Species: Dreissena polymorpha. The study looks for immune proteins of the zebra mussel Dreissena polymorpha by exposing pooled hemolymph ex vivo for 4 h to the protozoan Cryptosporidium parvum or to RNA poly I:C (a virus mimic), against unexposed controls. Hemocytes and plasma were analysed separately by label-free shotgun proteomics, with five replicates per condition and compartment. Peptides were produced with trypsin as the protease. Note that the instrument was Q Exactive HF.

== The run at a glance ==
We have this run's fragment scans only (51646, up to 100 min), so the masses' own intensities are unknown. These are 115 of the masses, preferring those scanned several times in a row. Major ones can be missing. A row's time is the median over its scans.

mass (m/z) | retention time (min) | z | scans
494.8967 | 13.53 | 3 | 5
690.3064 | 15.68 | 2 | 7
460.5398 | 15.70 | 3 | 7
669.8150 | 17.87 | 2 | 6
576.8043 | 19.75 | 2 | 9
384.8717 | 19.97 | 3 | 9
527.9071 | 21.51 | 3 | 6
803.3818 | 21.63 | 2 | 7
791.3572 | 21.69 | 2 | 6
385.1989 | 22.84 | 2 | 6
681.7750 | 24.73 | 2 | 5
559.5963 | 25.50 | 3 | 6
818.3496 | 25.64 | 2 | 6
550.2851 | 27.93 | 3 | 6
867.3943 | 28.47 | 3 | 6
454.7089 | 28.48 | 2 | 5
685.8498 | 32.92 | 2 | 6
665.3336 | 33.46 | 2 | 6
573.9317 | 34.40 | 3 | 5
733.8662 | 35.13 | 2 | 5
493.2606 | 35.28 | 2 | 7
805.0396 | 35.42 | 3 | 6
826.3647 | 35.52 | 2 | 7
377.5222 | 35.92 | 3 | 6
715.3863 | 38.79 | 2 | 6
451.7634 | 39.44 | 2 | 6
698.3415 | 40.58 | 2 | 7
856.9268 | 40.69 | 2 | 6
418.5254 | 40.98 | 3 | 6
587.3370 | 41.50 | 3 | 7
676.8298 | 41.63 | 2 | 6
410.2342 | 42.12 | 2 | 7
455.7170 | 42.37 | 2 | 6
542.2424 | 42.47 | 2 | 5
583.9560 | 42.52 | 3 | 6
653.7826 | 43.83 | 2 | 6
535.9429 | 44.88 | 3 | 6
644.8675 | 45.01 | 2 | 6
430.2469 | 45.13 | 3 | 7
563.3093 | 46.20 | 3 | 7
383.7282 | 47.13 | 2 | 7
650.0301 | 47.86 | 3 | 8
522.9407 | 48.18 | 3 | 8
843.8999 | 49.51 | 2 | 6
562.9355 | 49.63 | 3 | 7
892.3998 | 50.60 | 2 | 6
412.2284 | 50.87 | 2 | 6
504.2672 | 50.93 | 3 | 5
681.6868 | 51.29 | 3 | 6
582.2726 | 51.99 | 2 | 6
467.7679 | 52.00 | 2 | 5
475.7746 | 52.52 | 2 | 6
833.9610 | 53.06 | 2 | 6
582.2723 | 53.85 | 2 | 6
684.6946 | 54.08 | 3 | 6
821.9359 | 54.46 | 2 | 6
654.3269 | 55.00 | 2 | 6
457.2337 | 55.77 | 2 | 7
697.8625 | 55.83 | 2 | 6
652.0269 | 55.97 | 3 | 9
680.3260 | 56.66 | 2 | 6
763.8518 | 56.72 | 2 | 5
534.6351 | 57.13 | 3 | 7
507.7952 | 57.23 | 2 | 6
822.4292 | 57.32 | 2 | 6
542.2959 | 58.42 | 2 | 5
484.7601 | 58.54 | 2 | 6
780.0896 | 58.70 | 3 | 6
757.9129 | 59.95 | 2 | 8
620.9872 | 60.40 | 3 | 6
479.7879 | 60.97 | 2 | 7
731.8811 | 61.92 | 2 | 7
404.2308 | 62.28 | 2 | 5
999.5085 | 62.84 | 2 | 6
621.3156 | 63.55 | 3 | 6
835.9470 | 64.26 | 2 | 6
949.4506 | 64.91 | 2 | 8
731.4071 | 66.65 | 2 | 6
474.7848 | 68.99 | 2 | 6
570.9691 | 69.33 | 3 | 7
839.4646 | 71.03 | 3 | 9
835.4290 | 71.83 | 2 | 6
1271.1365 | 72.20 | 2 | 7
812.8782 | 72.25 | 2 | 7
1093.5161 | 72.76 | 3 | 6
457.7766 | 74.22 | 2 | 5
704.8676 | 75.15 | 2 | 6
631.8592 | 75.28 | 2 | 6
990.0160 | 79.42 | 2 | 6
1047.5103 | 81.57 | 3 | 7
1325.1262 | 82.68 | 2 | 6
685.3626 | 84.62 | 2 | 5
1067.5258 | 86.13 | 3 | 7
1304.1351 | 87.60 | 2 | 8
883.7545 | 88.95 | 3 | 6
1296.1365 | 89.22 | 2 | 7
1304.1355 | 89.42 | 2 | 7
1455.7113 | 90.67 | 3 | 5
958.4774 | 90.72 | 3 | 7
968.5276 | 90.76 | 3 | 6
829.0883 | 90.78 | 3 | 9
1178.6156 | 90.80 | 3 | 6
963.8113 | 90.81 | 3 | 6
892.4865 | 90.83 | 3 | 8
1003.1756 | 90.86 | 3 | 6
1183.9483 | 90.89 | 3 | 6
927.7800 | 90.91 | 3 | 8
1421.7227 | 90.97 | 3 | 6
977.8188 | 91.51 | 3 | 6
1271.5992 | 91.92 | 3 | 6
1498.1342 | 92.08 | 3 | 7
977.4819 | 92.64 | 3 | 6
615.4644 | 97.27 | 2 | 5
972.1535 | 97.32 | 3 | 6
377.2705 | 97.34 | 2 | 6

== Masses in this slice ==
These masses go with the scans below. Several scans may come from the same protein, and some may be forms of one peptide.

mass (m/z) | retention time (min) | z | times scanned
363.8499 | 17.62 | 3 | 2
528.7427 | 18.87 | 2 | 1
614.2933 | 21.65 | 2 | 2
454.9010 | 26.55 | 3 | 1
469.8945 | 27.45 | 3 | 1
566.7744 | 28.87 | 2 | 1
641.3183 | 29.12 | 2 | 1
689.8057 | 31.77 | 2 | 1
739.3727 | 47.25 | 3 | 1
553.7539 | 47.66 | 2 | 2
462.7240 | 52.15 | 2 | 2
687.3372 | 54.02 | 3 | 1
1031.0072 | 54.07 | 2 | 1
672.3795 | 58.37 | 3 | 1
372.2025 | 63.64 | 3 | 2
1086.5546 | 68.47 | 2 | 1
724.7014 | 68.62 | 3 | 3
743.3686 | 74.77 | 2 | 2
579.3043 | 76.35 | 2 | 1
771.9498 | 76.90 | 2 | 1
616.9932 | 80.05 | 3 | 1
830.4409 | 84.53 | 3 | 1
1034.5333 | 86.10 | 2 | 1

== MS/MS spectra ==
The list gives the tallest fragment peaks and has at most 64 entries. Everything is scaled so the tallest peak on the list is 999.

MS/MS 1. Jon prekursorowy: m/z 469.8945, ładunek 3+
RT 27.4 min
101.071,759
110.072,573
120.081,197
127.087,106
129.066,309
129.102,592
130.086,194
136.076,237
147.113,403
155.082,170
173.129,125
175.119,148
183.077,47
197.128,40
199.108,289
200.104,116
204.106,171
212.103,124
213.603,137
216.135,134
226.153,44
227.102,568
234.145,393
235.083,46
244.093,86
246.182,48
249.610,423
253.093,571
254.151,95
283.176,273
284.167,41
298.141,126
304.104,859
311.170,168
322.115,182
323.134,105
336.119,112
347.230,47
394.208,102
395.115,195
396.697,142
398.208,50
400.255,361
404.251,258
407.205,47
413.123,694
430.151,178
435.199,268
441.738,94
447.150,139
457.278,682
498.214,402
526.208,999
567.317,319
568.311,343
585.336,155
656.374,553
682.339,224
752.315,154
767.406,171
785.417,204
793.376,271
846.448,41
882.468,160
Peak identities: Imm-Q (101.071), Imm-H (110.072), internal-GP-28 (127.087), y1-18 (129.102), y1-17 (130.086), y1 (147.113), internal-GP (155.082), internal-PE-28 (199.108), internal-AQ (200.104), internal-GPG (212.103), internal-PE (227.102), b2-18 (235.083), y2 (246.182), b2 (253.093), internal-PGV (254.151), internal-PEA (298.141), internal-GPGV (311.170), b3-18 (395.115), y4 (400.255), b3 (413.123), y9(2+) (441.738), y5 (457.278), a4 (498.214), b4 (526.208), y6-17 (568.311), y6 (585.336), y7 (656.374), y8-18 (767.406), y8 (785.417), y9 (882.468)
Possible sequences:
  HDC[Carbamidomethyl]IPEAQGPGVK: 0.99
Probably mixed in: GAQDYGLSK (2+), giving b2 (129.066), y2 (234.145), y3 (347.230), y4 (404.251), y5 (567.317), y6 (682.339)

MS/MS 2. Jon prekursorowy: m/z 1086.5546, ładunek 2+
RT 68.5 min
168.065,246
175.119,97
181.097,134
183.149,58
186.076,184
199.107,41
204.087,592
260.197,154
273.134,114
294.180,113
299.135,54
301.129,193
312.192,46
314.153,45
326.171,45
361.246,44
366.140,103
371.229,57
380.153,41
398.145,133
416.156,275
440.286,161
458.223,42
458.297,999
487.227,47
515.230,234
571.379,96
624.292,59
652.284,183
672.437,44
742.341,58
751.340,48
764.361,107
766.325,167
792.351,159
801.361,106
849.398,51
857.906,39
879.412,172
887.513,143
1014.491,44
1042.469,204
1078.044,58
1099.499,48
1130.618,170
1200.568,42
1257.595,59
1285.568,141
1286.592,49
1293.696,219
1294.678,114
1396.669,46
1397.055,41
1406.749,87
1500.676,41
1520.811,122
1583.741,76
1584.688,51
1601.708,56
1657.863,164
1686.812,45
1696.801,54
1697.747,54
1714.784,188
Peak identities: internal-PT-18 (181.097), internal-PT (199.107), y2 (260.197), a2 (273.134), internal-TLP-18 (294.180), b2 (301.129), internal-TLP (312.192), y3 (361.246), b3-18 (398.145), b3 (416.156), y4-18 (440.286), y4 (458.297), a4 (487.227), b4 (515.230), y5 (571.379), a5 (624.292), b5 (652.284), y6 (672.437), b6 (766.325), b13-18(2+) (792.351), b13(2+) (801.361), b14-17(2+) (849.398), b14(2+) (857.906), b7 (879.412), y8 (887.513), b8 (1042.469), p-17(2+) (1078.044), b9 (1099.499), y10 (1130.618), b10 (1285.568), y11 (1293.696), y12 (1406.749), b12 (1500.676), y13 (1520.811), b13-17 (1584.688), b13 (1601.708), y14 (1657.863), a14 (1686.812), b14-18 (1696.801), b14-17 (1697.747), b14 (1714.784)
Possible sequences:
  HYDVHNLYGWSQTLPTLK: 0.90

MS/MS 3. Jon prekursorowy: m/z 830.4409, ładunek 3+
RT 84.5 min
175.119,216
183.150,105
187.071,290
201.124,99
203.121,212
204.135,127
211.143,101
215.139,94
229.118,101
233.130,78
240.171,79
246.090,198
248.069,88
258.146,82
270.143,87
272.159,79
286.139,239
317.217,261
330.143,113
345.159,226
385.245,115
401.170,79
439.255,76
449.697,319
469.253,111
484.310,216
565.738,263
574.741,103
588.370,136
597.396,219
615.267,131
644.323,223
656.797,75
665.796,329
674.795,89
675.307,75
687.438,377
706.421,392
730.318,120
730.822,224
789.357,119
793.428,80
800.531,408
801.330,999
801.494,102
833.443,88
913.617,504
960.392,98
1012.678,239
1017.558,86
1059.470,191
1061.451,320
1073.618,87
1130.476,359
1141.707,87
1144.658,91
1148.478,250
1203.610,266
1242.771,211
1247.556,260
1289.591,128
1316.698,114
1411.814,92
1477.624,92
Peak identities: internal-VT (201.124), y2 (204.135), internal-EV (229.118), internal-VTA (272.159), y3 (317.217), internal-IVTA (385.245), b7(2+) (401.170), b8(2+) (449.697), b10-18(2+) (565.738), b10(2+) (574.741), y6 (588.370), b11-18(2+) (615.267), b12-18(2+) (665.796), b12(2+) (674.795), y7 (687.438), y14-17(2+) (706.421), b13-18(2+) (730.318), b13-17(2+) (730.822), y8 (800.531), b7 (801.330), y9 (913.617), y10 (1012.678), b9 (1061.451), b10-18 (1130.476), y11 (1141.707), b10 (1148.478), y12 (1242.771), b11 (1247.556), y14-17 (1411.814), b13 (1477.624)
Possible sequences:
  RPASNC[Carbamidomethyl]DPYSVTEVIIVTAVLGK: 0.99

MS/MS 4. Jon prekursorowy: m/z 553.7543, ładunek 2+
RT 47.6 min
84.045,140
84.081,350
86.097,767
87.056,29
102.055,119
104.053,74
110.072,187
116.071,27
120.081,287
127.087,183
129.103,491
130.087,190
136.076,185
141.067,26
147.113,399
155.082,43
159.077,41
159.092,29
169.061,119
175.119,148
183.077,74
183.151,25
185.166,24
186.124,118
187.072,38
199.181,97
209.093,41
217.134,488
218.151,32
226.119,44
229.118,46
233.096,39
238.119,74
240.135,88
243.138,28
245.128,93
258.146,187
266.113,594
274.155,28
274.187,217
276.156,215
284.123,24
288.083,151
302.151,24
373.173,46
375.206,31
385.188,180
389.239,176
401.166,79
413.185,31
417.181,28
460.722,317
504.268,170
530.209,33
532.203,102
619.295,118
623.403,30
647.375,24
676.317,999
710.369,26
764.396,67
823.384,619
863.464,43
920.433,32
Peak identities: Imm-E-18 (84.045), Imm-K-17 (84.081), Imm-L/I (86.097), a1 (102.055), Imm-F (120.081), internal-GP-28 (127.087), y1-18 (129.103), y1-17 (130.087), y1 (147.113), internal-GP (155.082), a2 (159.077), b2-18 (169.061), b2 (187.072), internal-PF-28 (217.134), internal-DL (229.118), internal-PF (245.128), y2-18 (258.146), b3-18 (266.113), y2 (276.156), b3 (284.123), internal-GDD (288.083), internal-GPF (302.151), y3 (389.239), internal-GDDL (401.166), b4-18 (413.185), y8(2+) (460.722), y4 (504.268), internal-PFGDD (532.203), y5 (619.295), y6 (676.317), y7 (823.384), y8 (920.433)
Possible sequences:
  EGPFGDDLEK: 0.99

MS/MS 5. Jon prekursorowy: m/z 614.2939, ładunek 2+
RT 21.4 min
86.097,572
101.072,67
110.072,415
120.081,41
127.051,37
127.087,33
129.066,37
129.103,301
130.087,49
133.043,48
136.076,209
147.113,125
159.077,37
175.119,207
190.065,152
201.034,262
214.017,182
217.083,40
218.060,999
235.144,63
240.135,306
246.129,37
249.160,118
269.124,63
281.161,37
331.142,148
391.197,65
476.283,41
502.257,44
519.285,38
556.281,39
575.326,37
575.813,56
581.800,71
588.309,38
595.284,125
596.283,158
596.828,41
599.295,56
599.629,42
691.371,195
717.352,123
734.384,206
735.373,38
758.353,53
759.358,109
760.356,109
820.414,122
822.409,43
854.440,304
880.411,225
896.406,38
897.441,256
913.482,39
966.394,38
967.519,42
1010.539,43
Peak identities: Imm-L/I (86.097), Imm-Q (101.072), y1-18 (129.103), y1-17 (130.087), Imm-C(cam) (133.043), Imm-Y (136.076), y1 (147.113), a2 (190.065), b2 (218.060), b3 (331.142), y4-17 (502.257), y4 (519.285), y6-17 (717.352), y6 (734.384), y7-17 (880.411), y7 (897.441), y8 (1010.539)
Possible sequences:
  GC[Carbamidomethyl]IYSQSNK[Carbamyl]K: 0.80

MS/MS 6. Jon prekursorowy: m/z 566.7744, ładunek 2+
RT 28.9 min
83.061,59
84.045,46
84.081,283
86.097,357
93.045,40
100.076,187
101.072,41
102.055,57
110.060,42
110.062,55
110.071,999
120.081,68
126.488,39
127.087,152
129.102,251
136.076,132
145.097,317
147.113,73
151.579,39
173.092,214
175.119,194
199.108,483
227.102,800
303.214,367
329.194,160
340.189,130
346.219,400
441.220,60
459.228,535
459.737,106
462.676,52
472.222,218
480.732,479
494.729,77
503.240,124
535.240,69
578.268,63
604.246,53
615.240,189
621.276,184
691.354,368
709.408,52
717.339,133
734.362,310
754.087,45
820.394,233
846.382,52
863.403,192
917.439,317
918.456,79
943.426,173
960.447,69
Peak identities: Imm-E-18 (84.045), Imm-L/I (86.097), Imm-E (102.055), a2 (145.097), b2 (173.092), y1 (175.119), y2-17 (329.194), internal-PEL (340.189), y2 (346.219), y7-17(2+) (472.222), y7(2+) (480.732), y4-17 (604.246), internal-PELC[Carbamidomethyl]D (615.240), y4 (621.276), y5-17 (717.339), y5 (734.362), y6-17 (846.382), y6 (863.403), y7-17 (943.426), y7 (960.447)
Possible sequences:
  ATPELC[Carbamidomethyl]DK[Carbamyl]R: 0.90

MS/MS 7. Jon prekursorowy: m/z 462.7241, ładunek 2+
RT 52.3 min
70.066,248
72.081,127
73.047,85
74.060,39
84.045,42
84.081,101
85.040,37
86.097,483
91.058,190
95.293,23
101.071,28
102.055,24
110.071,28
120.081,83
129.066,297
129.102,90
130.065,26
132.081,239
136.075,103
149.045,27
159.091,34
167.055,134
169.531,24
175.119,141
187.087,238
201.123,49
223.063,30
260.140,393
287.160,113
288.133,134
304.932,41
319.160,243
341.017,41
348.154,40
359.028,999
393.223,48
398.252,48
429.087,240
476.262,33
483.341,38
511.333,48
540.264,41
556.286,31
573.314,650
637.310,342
Peak identities: Imm-P (70.066), a1 (74.060), Imm-F (120.081), Imm-W (159.091), y1 (175.119), a2 (260.140), y5-64(2+) (287.160), b2 (288.133), y5(2+) (319.160), y3 (393.223), y4-64 (476.262), y4 (540.264), y5-64 (573.314), y5 (637.310)
Possible sequences:
  TWPM[Oxidation]FAR: 0.95

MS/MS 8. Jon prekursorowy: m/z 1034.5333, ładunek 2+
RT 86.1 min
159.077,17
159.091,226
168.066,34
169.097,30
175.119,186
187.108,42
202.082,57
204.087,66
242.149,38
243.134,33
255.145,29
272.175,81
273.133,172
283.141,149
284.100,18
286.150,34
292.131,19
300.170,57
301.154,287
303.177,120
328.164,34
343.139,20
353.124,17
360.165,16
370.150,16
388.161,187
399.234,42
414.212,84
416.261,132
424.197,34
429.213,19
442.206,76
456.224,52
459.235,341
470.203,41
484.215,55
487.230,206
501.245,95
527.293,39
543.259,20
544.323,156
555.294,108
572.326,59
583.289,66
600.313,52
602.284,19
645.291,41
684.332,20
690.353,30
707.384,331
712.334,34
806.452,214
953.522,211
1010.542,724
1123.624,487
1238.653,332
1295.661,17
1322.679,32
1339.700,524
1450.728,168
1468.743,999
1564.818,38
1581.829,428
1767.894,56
Peak identities: Imm-W (159.091), b2-18 (169.097), y1 (175.119), b2 (187.108), internal-SN (202.082), internal-QL (242.149), internal-IE (243.134), internal-WI-28 (272.175), b3-18 (283.141), y2-17 (286.150), internal-YQ (292.131), internal-WI (300.170), b3 (301.154), y2 (303.177), internal-SNW-18 (370.150), internal-SNW (388.161), y3-17 (399.234), internal-NWI (414.212), y3 (416.261), internal-WIE (429.213), a4 (459.235), b4-17 (470.203), b4 (487.230), internal-SNWI (501.245), y4-17 (527.293), internal-NWIE (543.259), y4 (544.323), b5-17 (583.289), b5 (600.313), y5-17 (690.353), y5 (707.384), b6-17 (712.334), y6 (806.452), y7 (953.522), y8 (1010.542), y9 (1123.624), y10 (1238.653), y11-17 (1322.679), y11 (1339.700), y12-18 (1450.728), y12 (1468.743), y13 (1581.829), y14 (1767.894)
Possible sequences:
  VSNWIETDLGFVYQLQR: 0.99

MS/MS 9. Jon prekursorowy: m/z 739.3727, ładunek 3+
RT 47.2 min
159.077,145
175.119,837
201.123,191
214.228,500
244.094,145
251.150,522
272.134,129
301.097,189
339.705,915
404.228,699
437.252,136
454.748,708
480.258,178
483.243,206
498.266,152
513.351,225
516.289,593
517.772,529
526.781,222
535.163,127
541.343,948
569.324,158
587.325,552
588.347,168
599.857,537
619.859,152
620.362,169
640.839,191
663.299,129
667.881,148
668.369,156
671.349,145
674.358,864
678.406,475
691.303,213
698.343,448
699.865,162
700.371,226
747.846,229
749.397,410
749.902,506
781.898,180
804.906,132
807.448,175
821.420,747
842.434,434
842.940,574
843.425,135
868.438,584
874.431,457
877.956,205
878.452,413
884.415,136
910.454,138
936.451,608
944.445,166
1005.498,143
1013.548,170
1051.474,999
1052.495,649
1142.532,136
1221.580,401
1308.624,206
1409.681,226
Peak identities: internal-TG (159.077), y1 (175.119), internal-LH (251.150), y2-17 (272.134), b6(2+) (339.705), b7(2+) (404.228), b8(2+) (454.748), b9(2+) (498.266), a5 (513.351), y5 (516.289), b10-18(2+) (517.772), b10(2+) (526.781), b5 (541.343), y6 (587.325), b12(2+) (640.839), y7 (674.358), b6 (678.406), b13(2+) (698.343), b7 (807.448), y8 (821.420), y9 (936.451), y10 (1051.474), y12 (1221.580), y13 (1308.624), y14 (1409.681)
Possible sequences:
  RLTGLHETSGIDDFSAGVANR: 0.99

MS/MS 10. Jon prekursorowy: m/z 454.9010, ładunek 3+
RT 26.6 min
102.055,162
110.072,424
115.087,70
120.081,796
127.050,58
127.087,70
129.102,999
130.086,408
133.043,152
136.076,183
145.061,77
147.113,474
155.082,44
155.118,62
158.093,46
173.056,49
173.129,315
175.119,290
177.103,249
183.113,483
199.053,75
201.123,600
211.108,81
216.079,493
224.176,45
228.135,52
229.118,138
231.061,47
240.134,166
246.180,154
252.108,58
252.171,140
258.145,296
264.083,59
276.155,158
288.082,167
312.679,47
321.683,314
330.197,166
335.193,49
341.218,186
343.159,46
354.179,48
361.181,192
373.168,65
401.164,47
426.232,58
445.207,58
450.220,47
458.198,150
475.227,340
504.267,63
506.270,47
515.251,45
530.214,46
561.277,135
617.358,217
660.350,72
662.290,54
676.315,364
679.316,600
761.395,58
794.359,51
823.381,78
Against scan 4, the neutral mass is about 256.19 Da heavier. Recurring here: scan 4's y1, y2, y4, y6 and y7.
Peak identities: Imm-E (102.055), Imm-F (120.081), b2(2+) (129.102), y1-17 (130.086), y1 (147.113), y2-18 (258.145), y2 (276.155), internal-GDD (288.082), b6-18(2+) (335.193), internal-GDDL (401.164), b4-17 (426.232), y4 (504.267), y6 (676.315), y7 (823.381)
Possible sequences:
  KKEGPFGDDLEK: 0.99

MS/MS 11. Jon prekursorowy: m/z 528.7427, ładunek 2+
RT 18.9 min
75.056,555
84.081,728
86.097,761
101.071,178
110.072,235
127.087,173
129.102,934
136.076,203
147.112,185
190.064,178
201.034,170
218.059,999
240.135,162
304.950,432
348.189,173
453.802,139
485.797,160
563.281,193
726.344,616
Peak identities: Imm-K-17 (84.081), Imm-L/I (86.097), Imm-Q (101.071), y1-18 (129.102), Imm-Y (136.076), y1 (147.112), a2 (190.064), b2 (218.059), y3 (348.189), y5 (563.281), y6 (726.344)
Possible sequences:
  GC[Carbamidomethyl]IYSQSNK: 0.99

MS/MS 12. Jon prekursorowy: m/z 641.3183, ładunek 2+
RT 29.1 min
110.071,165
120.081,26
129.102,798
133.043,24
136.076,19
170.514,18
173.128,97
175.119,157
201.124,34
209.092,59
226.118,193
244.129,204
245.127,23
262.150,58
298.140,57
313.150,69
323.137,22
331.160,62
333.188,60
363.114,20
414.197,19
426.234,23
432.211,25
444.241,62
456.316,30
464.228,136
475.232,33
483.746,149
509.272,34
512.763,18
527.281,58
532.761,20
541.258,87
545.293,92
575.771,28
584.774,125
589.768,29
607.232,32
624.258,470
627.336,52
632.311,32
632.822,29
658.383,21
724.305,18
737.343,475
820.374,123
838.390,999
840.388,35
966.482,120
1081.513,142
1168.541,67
Peak identities: Imm-C(cam) (133.043), a2 (173.128), y1 (175.119), b2 (201.124), internal-DK (244.129), y2-17 (245.127), y2 (262.150), b3-18 (298.140), internal-SDK-18 (313.150), internal-SDK (331.160), y3 (333.188), internal-C[Carbamidomethyl]MA (363.114), b4-18 (426.234), internal-SDKT (432.211), b4 (444.241), y4 (464.228), b8(2+) (475.232), y8(2+) (483.746), b5-18 (527.281), y9(2+) (541.258), b5 (545.293), y10-18(2+) (575.771), y10(2+) (584.774), y5-17 (607.232), y5 (624.258), p-18(2+) (632.311), b6 (658.383), y6 (737.343), y7-18 (820.374), y7 (838.390), y8 (966.482), y9 (1081.513), y10 (1168.541)
Possible sequences:
  LSDKTIC[Carbamidomethyl]MASR: 0.99

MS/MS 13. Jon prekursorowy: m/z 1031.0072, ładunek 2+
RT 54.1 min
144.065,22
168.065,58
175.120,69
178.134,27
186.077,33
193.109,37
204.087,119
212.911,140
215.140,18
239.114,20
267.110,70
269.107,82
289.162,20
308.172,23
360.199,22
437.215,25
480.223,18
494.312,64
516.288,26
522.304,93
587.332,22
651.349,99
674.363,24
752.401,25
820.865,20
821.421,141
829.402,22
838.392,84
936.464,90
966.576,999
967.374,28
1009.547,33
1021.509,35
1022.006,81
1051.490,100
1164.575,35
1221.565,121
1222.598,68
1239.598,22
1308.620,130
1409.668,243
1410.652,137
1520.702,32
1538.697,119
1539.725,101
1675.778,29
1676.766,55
Peak identities: y1 (175.120), b2 (215.140), internal-HE-28 (239.114), internal-HE (267.110), y2 (289.162), internal-GLH (308.172), y3 (360.199), internal-GLHE (437.215), a5 (494.312), y5 (516.288), b5 (522.304), y6 (587.332), b6 (651.349), y7 (674.363), b7 (752.401), y8 (821.421), y16(2+) (838.392), y9 (936.464), b10 (1009.547), p-18(2+) (1021.509), p-17(2+) (1022.006), y10 (1051.490), y11 (1164.575), y12 (1221.565), b12 (1239.598), y13 (1308.620), y14 (1409.668), y15-18 (1520.702), y15 (1538.697), y16 (1675.778)
Possible sequences:
  LTGLHETSGIDDFSAGVANR picked at isotope +1: 0.99

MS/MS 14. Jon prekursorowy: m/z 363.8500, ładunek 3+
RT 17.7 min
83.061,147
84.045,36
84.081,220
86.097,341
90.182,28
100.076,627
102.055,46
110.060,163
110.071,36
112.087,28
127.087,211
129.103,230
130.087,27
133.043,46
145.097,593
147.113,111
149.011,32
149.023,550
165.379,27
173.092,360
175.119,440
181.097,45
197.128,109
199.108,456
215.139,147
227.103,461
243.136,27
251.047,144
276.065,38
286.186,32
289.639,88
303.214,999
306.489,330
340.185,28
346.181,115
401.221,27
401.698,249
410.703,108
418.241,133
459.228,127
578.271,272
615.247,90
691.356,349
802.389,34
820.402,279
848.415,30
Relative to scan 6, the neutral mass is about 43.01 Da lighter. Shared peaks include scan 6's b2 and y1. Shifted by that mass, divided by the ion's charge: scan 6's y2 to 303.214, y4 to 578.271, y5 to 691.356, y6 to 820.402, y7(2+) to 459.228.
Peak identities: Imm-E-18 (84.045), Imm-K-17 (84.081), Imm-L/I (86.097), Imm-E (102.055), Imm-R-17 (112.087), Imm-C(cam) (133.043), a2 (145.097), b2 (173.092), y1 (175.119), internal-TP-18 (181.097), internal-TP (199.108), internal-EL-28 (215.139), internal-PE (227.103), internal-EL (243.136), internal-C[Carbamidomethyl]D (276.065), y2-17 (286.186), y4(2+) (289.639), y2 (303.214), y7(3+) (306.489), internal-PEL (340.185), y5(2+) (346.181), y6-18(2+) (401.698), y6(2+) (410.703), y3 (418.241), y7(2+) (459.228), y4 (578.271), internal-PELC[Carbamidomethyl]D (615.247), y5 (691.356), y6-18 (802.389), y6 (820.402)
Possible sequences:
  ATPELC[Carbamidomethyl]DKR: 0.99

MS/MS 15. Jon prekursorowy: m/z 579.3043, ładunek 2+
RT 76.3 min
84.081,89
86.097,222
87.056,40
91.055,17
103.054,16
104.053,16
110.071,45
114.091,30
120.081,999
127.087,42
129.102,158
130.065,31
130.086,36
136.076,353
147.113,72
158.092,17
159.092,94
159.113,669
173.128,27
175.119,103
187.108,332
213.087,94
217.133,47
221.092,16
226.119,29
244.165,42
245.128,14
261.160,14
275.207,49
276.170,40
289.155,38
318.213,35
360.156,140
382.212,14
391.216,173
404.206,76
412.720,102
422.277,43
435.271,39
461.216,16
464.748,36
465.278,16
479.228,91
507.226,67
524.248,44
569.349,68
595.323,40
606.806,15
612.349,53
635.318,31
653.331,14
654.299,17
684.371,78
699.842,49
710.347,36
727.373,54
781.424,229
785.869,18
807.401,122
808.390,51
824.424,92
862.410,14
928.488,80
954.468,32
Peak identities: Imm-K-17 (84.081), Imm-F (120.081), y1-18 (129.102), y1-17 (130.086), y1 (147.113), y2 (275.207), internal-FPD (360.156), y6-18(2+) (382.212), y6(2+) (391.216), y3 (422.277), y7(2+) (464.748), internal-FPDF (507.226), y4 (569.349), internal-PDFFK (635.318), y5 (684.371), y6 (781.424), y7 (928.488)
Possible sequences:
  [Carbamyl]-SVFPDFFKK: 0.45
  SVFPDFFK[Carbamyl]K: 0.35
The site of the modification is ambiguous.

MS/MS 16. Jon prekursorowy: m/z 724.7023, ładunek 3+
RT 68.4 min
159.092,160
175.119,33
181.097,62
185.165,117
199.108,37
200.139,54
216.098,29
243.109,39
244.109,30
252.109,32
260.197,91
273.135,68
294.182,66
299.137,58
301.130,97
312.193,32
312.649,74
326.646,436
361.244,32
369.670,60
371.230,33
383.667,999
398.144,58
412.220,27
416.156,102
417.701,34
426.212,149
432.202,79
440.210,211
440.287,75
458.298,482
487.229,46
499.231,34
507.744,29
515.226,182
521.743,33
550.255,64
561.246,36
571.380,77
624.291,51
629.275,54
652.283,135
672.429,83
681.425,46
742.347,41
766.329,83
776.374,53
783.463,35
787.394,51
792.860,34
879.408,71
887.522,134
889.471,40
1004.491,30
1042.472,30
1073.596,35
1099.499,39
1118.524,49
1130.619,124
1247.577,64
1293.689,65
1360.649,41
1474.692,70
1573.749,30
Same neutral mass as scan 2, in a different charge state and at about the same time. Shared peaks include scan 2's y2, y3, y4, y5, y6, y8, y10 and y11.
Peak identities: Imm-W (159.092), internal-PT-18 (181.097), internal-PT (199.108), internal-SQ (216.098), internal-GW (244.109), internal-HN (252.109), y2 (260.197), a2 (273.135), internal-TLP-18 (294.182), b2 (301.130), internal-TLP (312.193), b5(2+) (326.646), y3 (361.244), b6(2+) (383.667), b3-18 (398.144), b3 (416.156), b7(2+) (440.210), y4-18 (440.287), y4 (458.298), a4 (487.229), b4 (515.226), b8(2+) (521.743), b9(2+) (550.255), y5 (571.380), a5 (624.291), b5 (652.283), y6 (672.429), b6 (766.329), y7-17 (783.463), b7 (879.408), y8 (887.522), b17-18(2+) (1004.491), b8 (1042.472), y9 (1073.596), b9 (1099.499), y10 (1130.619), y11 (1293.689)
Possible sequences:
  HYDVHNLYGWSQTLPTLK: 0.99

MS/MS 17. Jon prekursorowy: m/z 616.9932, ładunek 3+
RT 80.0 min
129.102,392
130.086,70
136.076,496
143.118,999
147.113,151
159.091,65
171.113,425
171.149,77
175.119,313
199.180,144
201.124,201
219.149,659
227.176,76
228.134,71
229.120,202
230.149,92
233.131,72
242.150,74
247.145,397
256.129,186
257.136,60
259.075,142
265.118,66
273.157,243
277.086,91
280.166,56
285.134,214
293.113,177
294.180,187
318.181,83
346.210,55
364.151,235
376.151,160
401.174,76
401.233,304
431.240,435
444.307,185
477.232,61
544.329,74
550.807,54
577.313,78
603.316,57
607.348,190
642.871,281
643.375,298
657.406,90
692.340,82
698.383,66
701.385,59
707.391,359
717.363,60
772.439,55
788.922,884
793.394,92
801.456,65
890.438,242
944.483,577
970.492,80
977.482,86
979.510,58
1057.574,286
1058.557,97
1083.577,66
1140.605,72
Peak identities: y1-18 (129.102), y1-17 (130.086), a2 (143.118), y1 (147.113), b2 (171.113), y2 (294.180), b3 (318.181), internal-VFV (346.210), internal-VEM[Oxidation] (376.151), y3 (431.240), y4 (544.329), y5 (657.406), y6 (772.439), y8 (944.483), y9 (1057.574), y10-64 (1140.605)
Possible sequences:
  AVFVVEM[Oxidation]LGDDIIHFK: 0.99

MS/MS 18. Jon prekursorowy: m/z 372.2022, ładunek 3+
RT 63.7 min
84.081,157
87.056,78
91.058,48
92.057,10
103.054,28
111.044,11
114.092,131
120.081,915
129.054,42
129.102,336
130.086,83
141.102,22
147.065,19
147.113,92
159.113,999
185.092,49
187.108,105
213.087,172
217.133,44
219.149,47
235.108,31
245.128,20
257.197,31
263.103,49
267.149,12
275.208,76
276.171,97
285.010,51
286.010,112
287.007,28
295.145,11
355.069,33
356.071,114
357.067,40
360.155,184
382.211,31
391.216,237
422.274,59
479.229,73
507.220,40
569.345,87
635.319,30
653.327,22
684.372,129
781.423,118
Peak identities: Imm-K-17 (84.081), Imm-F (120.081), y1-18 (129.102), y1-17 (130.086), y1 (147.113), a2 (159.113), internal-PD-28 (185.092), b2 (187.108), internal-PD (213.087), internal-FP-28 (217.133), internal-DF-28 (235.108), internal-FP (245.128), y2-18 (257.197), internal-DF (263.103), internal-FF-28 (267.149), y2 (275.208), internal-FK (276.171), internal-FF (295.145), internal-FPD (360.155), y6-18(2+) (382.211), y6(2+) (391.216), y3 (422.274), internal-FPDF (507.220), y4 (569.345), internal-PDFFK (635.319), y5 (684.372), y6 (781.423)
Possible sequences:
  SVFPDFFKK: 0.99

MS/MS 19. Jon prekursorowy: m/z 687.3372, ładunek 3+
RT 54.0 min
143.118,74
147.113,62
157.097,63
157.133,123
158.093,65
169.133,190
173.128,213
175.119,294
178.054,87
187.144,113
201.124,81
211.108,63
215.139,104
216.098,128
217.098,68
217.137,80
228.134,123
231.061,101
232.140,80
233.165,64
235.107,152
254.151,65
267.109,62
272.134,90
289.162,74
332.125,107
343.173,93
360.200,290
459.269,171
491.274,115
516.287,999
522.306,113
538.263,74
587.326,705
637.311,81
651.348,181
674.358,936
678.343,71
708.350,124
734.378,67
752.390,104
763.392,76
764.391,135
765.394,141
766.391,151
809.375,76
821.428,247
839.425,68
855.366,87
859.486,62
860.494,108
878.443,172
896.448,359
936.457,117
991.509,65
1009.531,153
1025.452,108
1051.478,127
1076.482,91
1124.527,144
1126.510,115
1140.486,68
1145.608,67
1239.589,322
Against scan 9, the neutral mass is about 156.11 Da lighter. Shared peaks include scan 9's y1, y5, y6, y7, y8, y9 and y10. Moved by the same mass: scan 9's b6 to 522.306 (b5 here), b7 to 651.348 (b6 here).
Peak identities: internal-GV (157.097), y1-17 (158.093), y1 (175.119), a2 (187.144), b2 (215.139), internal-SAG (216.098), internal-FS-18 (217.098), internal-AGV (228.134), internal-DD (231.061), internal-FS (235.107), b3-18 (254.151), internal-HE (267.109), y2-17 (272.134), y2 (289.162), y3-17 (343.173), y3 (360.200), y4 (459.269), y5 (516.287), b5 (522.306), y6 (587.326), b6 (651.348), y7 (674.358), b7-18 (734.378), b7 (752.390), y8 (821.428), b8 (839.425), b9-18 (878.443), b9 (896.448), y9 (936.457), b10 (1009.531), y10 (1051.478), b12 (1239.589)
Possible sequences:
  LTGLHETSGIDDFSAGVANR: 0.99

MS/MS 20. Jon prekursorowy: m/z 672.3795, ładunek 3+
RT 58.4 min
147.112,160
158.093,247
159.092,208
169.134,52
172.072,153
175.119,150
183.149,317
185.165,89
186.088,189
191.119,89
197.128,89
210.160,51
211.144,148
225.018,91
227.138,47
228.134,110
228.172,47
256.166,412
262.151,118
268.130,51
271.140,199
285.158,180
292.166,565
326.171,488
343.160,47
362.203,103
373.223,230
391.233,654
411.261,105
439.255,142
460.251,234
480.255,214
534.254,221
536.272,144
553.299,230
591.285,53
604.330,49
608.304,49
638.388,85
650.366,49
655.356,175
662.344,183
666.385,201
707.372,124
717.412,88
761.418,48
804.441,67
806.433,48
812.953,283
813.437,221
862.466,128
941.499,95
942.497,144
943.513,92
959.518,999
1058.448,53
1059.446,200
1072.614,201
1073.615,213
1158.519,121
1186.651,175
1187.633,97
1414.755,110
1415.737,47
Peak identities: y1 (147.112), internal-VP-28 (169.134), internal-PL-28 (183.149), internal-VP (197.128), internal-PL (211.144), internal-LN (228.134), internal-KV (228.172), b2 (292.166), internal-PLD (326.171), internal-DLN (343.160), y3 (362.203), b3-18 (373.223), b3 (391.233), internal-LPTV (411.261), internal-PLDL (439.255), y9(2+) (480.255), y5 (534.254), internal-PLDLN (553.299), y12(2+) (650.366), y6 (662.344), p-18(3+) (666.385), y7 (761.418), y15-17(2+) (804.441), y15(2+) (812.953), y8 (862.466), y9-18 (941.499), y9-17 (942.497), b8 (943.513), y9 (959.518), y10 (1072.614), y10 iso1 (1073.615), y11 (1186.651), y13 (1414.755)
Possible sequences:
  YKVPLDLNLPTVKGDNTK: 0.99

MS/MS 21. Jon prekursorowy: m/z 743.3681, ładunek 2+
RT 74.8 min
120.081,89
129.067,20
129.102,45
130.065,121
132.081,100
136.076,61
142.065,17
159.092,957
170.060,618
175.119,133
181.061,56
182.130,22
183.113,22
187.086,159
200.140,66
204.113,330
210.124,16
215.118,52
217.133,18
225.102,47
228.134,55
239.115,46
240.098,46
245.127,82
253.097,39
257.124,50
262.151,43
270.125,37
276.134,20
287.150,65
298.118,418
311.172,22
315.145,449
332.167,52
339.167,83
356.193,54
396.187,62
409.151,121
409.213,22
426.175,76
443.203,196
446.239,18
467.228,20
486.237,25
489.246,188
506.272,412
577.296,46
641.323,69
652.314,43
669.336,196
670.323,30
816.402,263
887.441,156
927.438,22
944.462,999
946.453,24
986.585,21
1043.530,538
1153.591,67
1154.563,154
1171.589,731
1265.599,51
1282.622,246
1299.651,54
Peak identities: Imm-F (120.081), internal-GA (129.067), Imm-Y (136.076), Imm-W (159.092), y1 (175.119), internal-QV-28 (200.140), internal-QV (228.134), y2-17 (245.127), internal-QQ (257.124), y2 (262.151), internal-GAF (276.134), a2 (287.150), b2-17 (298.118), b2 (315.145), internal-QQV (356.193), b3-17 (426.175), b3 (443.203), y4-17 (489.246), y4 (506.272), y10-18(2+) (577.296), y11-18(2+) (641.323), b6-18 (652.314), y5 (669.336), b6 (670.323), y6 (816.402), y7 (887.441), y8-17 (927.438), y8 (944.462), y9 (1043.530), y10-17 (1154.563), y10 (1171.589), y11-17 (1282.622), y11 (1299.651)
Possible sequences:
  WQQVGAFYPFSR: 0.99

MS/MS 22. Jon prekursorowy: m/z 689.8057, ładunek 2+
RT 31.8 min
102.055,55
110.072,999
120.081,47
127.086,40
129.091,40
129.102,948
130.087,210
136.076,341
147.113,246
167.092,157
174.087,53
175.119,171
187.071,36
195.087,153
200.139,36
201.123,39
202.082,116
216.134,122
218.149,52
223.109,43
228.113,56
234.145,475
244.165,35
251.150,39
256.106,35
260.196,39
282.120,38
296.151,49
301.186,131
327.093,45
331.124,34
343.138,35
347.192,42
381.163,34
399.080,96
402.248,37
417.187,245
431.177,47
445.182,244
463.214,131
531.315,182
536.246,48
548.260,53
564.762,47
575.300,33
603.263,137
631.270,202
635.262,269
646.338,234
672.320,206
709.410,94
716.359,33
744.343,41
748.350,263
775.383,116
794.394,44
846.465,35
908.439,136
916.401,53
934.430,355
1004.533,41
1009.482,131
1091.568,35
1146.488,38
Peak identities: Imm-H (110.072), y1-18 (129.102), y1-17 (130.087), Imm-Y (136.076), y1 (147.113), internal-GH-28 (167.092), internal-GH (195.087), y2-18 (216.134), a2 (223.109), y2 (234.145), internal-SGH (282.120), a4 (417.187), b4 (445.182), y4 (463.214), y9(2+) (536.246), y10(2+) (564.762), a5 (603.263), b5 (631.270), y6 (635.262), b6 (744.343), y7 (748.350), b8 (916.401), y8 (934.430)
Possible sequences:
  YSGHWLGDNDSK: 0.99

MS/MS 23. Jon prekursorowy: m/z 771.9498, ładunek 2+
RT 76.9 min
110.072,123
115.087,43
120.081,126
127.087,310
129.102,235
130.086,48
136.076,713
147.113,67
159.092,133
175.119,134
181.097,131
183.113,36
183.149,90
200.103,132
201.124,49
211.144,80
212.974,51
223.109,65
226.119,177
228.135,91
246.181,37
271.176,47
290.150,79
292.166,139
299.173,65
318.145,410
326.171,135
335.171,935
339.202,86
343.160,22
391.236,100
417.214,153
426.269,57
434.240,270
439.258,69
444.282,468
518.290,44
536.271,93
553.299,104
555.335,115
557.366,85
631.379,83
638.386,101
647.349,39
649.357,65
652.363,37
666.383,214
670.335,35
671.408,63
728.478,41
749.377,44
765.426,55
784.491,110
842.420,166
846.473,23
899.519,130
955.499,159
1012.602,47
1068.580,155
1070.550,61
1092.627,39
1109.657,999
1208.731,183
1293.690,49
Peak identities: y1-18 (129.102), y1-17 (130.086), Imm-Y (136.076), y1 (147.113), internal-TV-18 (183.113), internal-PL-28 (183.149), internal-TV (201.124), internal-PL (211.144), internal-LN (228.135), y2 (246.181), internal-K[Carbamyl]V (271.176), b2-17 (318.145), internal-PLD (326.171), b2 (335.171), internal-DLN (343.160), b3-17 (417.214), y4-18 (426.269), b3 (434.240), internal-PLDL (439.258), y4 (444.282), internal-PLDLN (553.299), y10(2+) (555.335), y5 (557.366), b11(2+) (649.357), internal-PLDLNL (666.383), y6 (671.408), y7 (784.491), y8 (899.519), y9 (1012.602), y10-17 (1092.627), y10 (1109.657), y11 (1208.731)
Possible sequences:
  YK[Carbamyl]VPLDLNLPTVK: 0.90

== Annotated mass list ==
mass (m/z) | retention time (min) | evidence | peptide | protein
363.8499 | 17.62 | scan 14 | ATPELC[Carbamidomethyl]DKR | Maltase (A0A9D3Y8W0)
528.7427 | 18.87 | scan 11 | GC[Carbamidomethyl]IYSQSNK | Maltase (A0A9D3Y8W0)
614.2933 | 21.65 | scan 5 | GC[Carbamidomethyl]IYSQSNK[Carbamyl]K (uncertain) | Maltase (A0A9D3Y8W0), if the peptide is right
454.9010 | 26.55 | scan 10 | KKEGPFGDDLEK | Maltase (A0A9D3Y8W0)
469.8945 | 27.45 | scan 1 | HDC[Carbamidomethyl]IPEAQGPGVK | Maltase (A0A9D3Y8W0)
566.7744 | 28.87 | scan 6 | ATPELC[Carbamidomethyl]DK[Carbamyl]R | Maltase (A0A9D3Y8W0)
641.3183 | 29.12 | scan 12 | LSDKTIC[Carbamidomethyl]MASR | Maltase (A0A9D3Y8W0)
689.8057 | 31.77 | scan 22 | YSGHWLGDNDSK | Maltase (A0A9D3Y8W0)
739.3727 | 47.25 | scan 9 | RLTGLHETSGIDDFSAGVANR | Glutamine synthetase (A0A9D4J6N6)
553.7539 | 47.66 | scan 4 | EGPFGDDLEK | Maltase (A0A9D3Y8W0)
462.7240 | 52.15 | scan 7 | TWPM[Oxidation]FAR | Maltase (A0A9D3Y8W0)
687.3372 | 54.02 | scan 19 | LTGLHETSGIDDFSAGVANR | Glutamine synthetase (A0A9D4J6N6)
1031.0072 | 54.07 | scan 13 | LTGLHETSGIDDFSAGVANR picked at isotope +1 | Glutamine synthetase (A0A9D4J6N6)
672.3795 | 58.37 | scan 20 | YKVPLDLNLPTVKGDNTK | Maltase (A0A9D3Y8W0)
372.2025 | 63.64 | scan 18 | SVFPDFFKK | Maltase (A0A9D3Y8W0)
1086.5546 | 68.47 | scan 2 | HYDVHNLYGWSQTLPTLK | Maltase (A0A9D3Y8W0)
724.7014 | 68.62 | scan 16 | HYDVHNLYGWSQTLPTLK | Maltase (A0A9D3Y8W0)
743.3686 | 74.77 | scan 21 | WQQVGAFYPFSR | Maltase (A0A9D3Y8W0)
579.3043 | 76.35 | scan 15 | [Carbamyl]-SVFPDFFKK (only a guess) | Maltase (A0A9D3Y8W0), if the peptide is right
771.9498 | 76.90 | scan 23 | YK[Carbamyl]VPLDLNLPTVK | Maltase (A0A9D3Y8W0)
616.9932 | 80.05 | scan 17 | AVFVVEM[Oxidation]LGDDIIHFK | Maltase (A0A9D3Y8W0)
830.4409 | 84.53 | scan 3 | RPASNC[Carbamidomethyl]DPYSVTEVIIVTAVLGK | Glutamine synthetase (A0A9D4J6N6)
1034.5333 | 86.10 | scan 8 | VSNWIETDLGFVYQLQR | Maltase (A0A9D3Y8W0)

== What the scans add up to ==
- Scans 1, 2, 4, 6, 7, 8, 10, 11, 12, 14, 16, 17, 18, 20, 21, 22 and 23: 15 peptides of Maltase (DPMN_083432, A0A9D3Y8W0). These scans cover residues 138-155, 188-215, 224-241, 310-316, 535-543, 625-635, 644-661, 685-696, 737-748, 1020-1032 and 1066-1082 of its 2752 residues. Scans 5 and 15 may belong here too.
- Scans 3, 9, 13 and 19: 3 peptides of Glutamine synthetase (DPMN_150788, A0A9D4J6N6). These scans cover residues 301-321 and 343-365 of its 365 residues.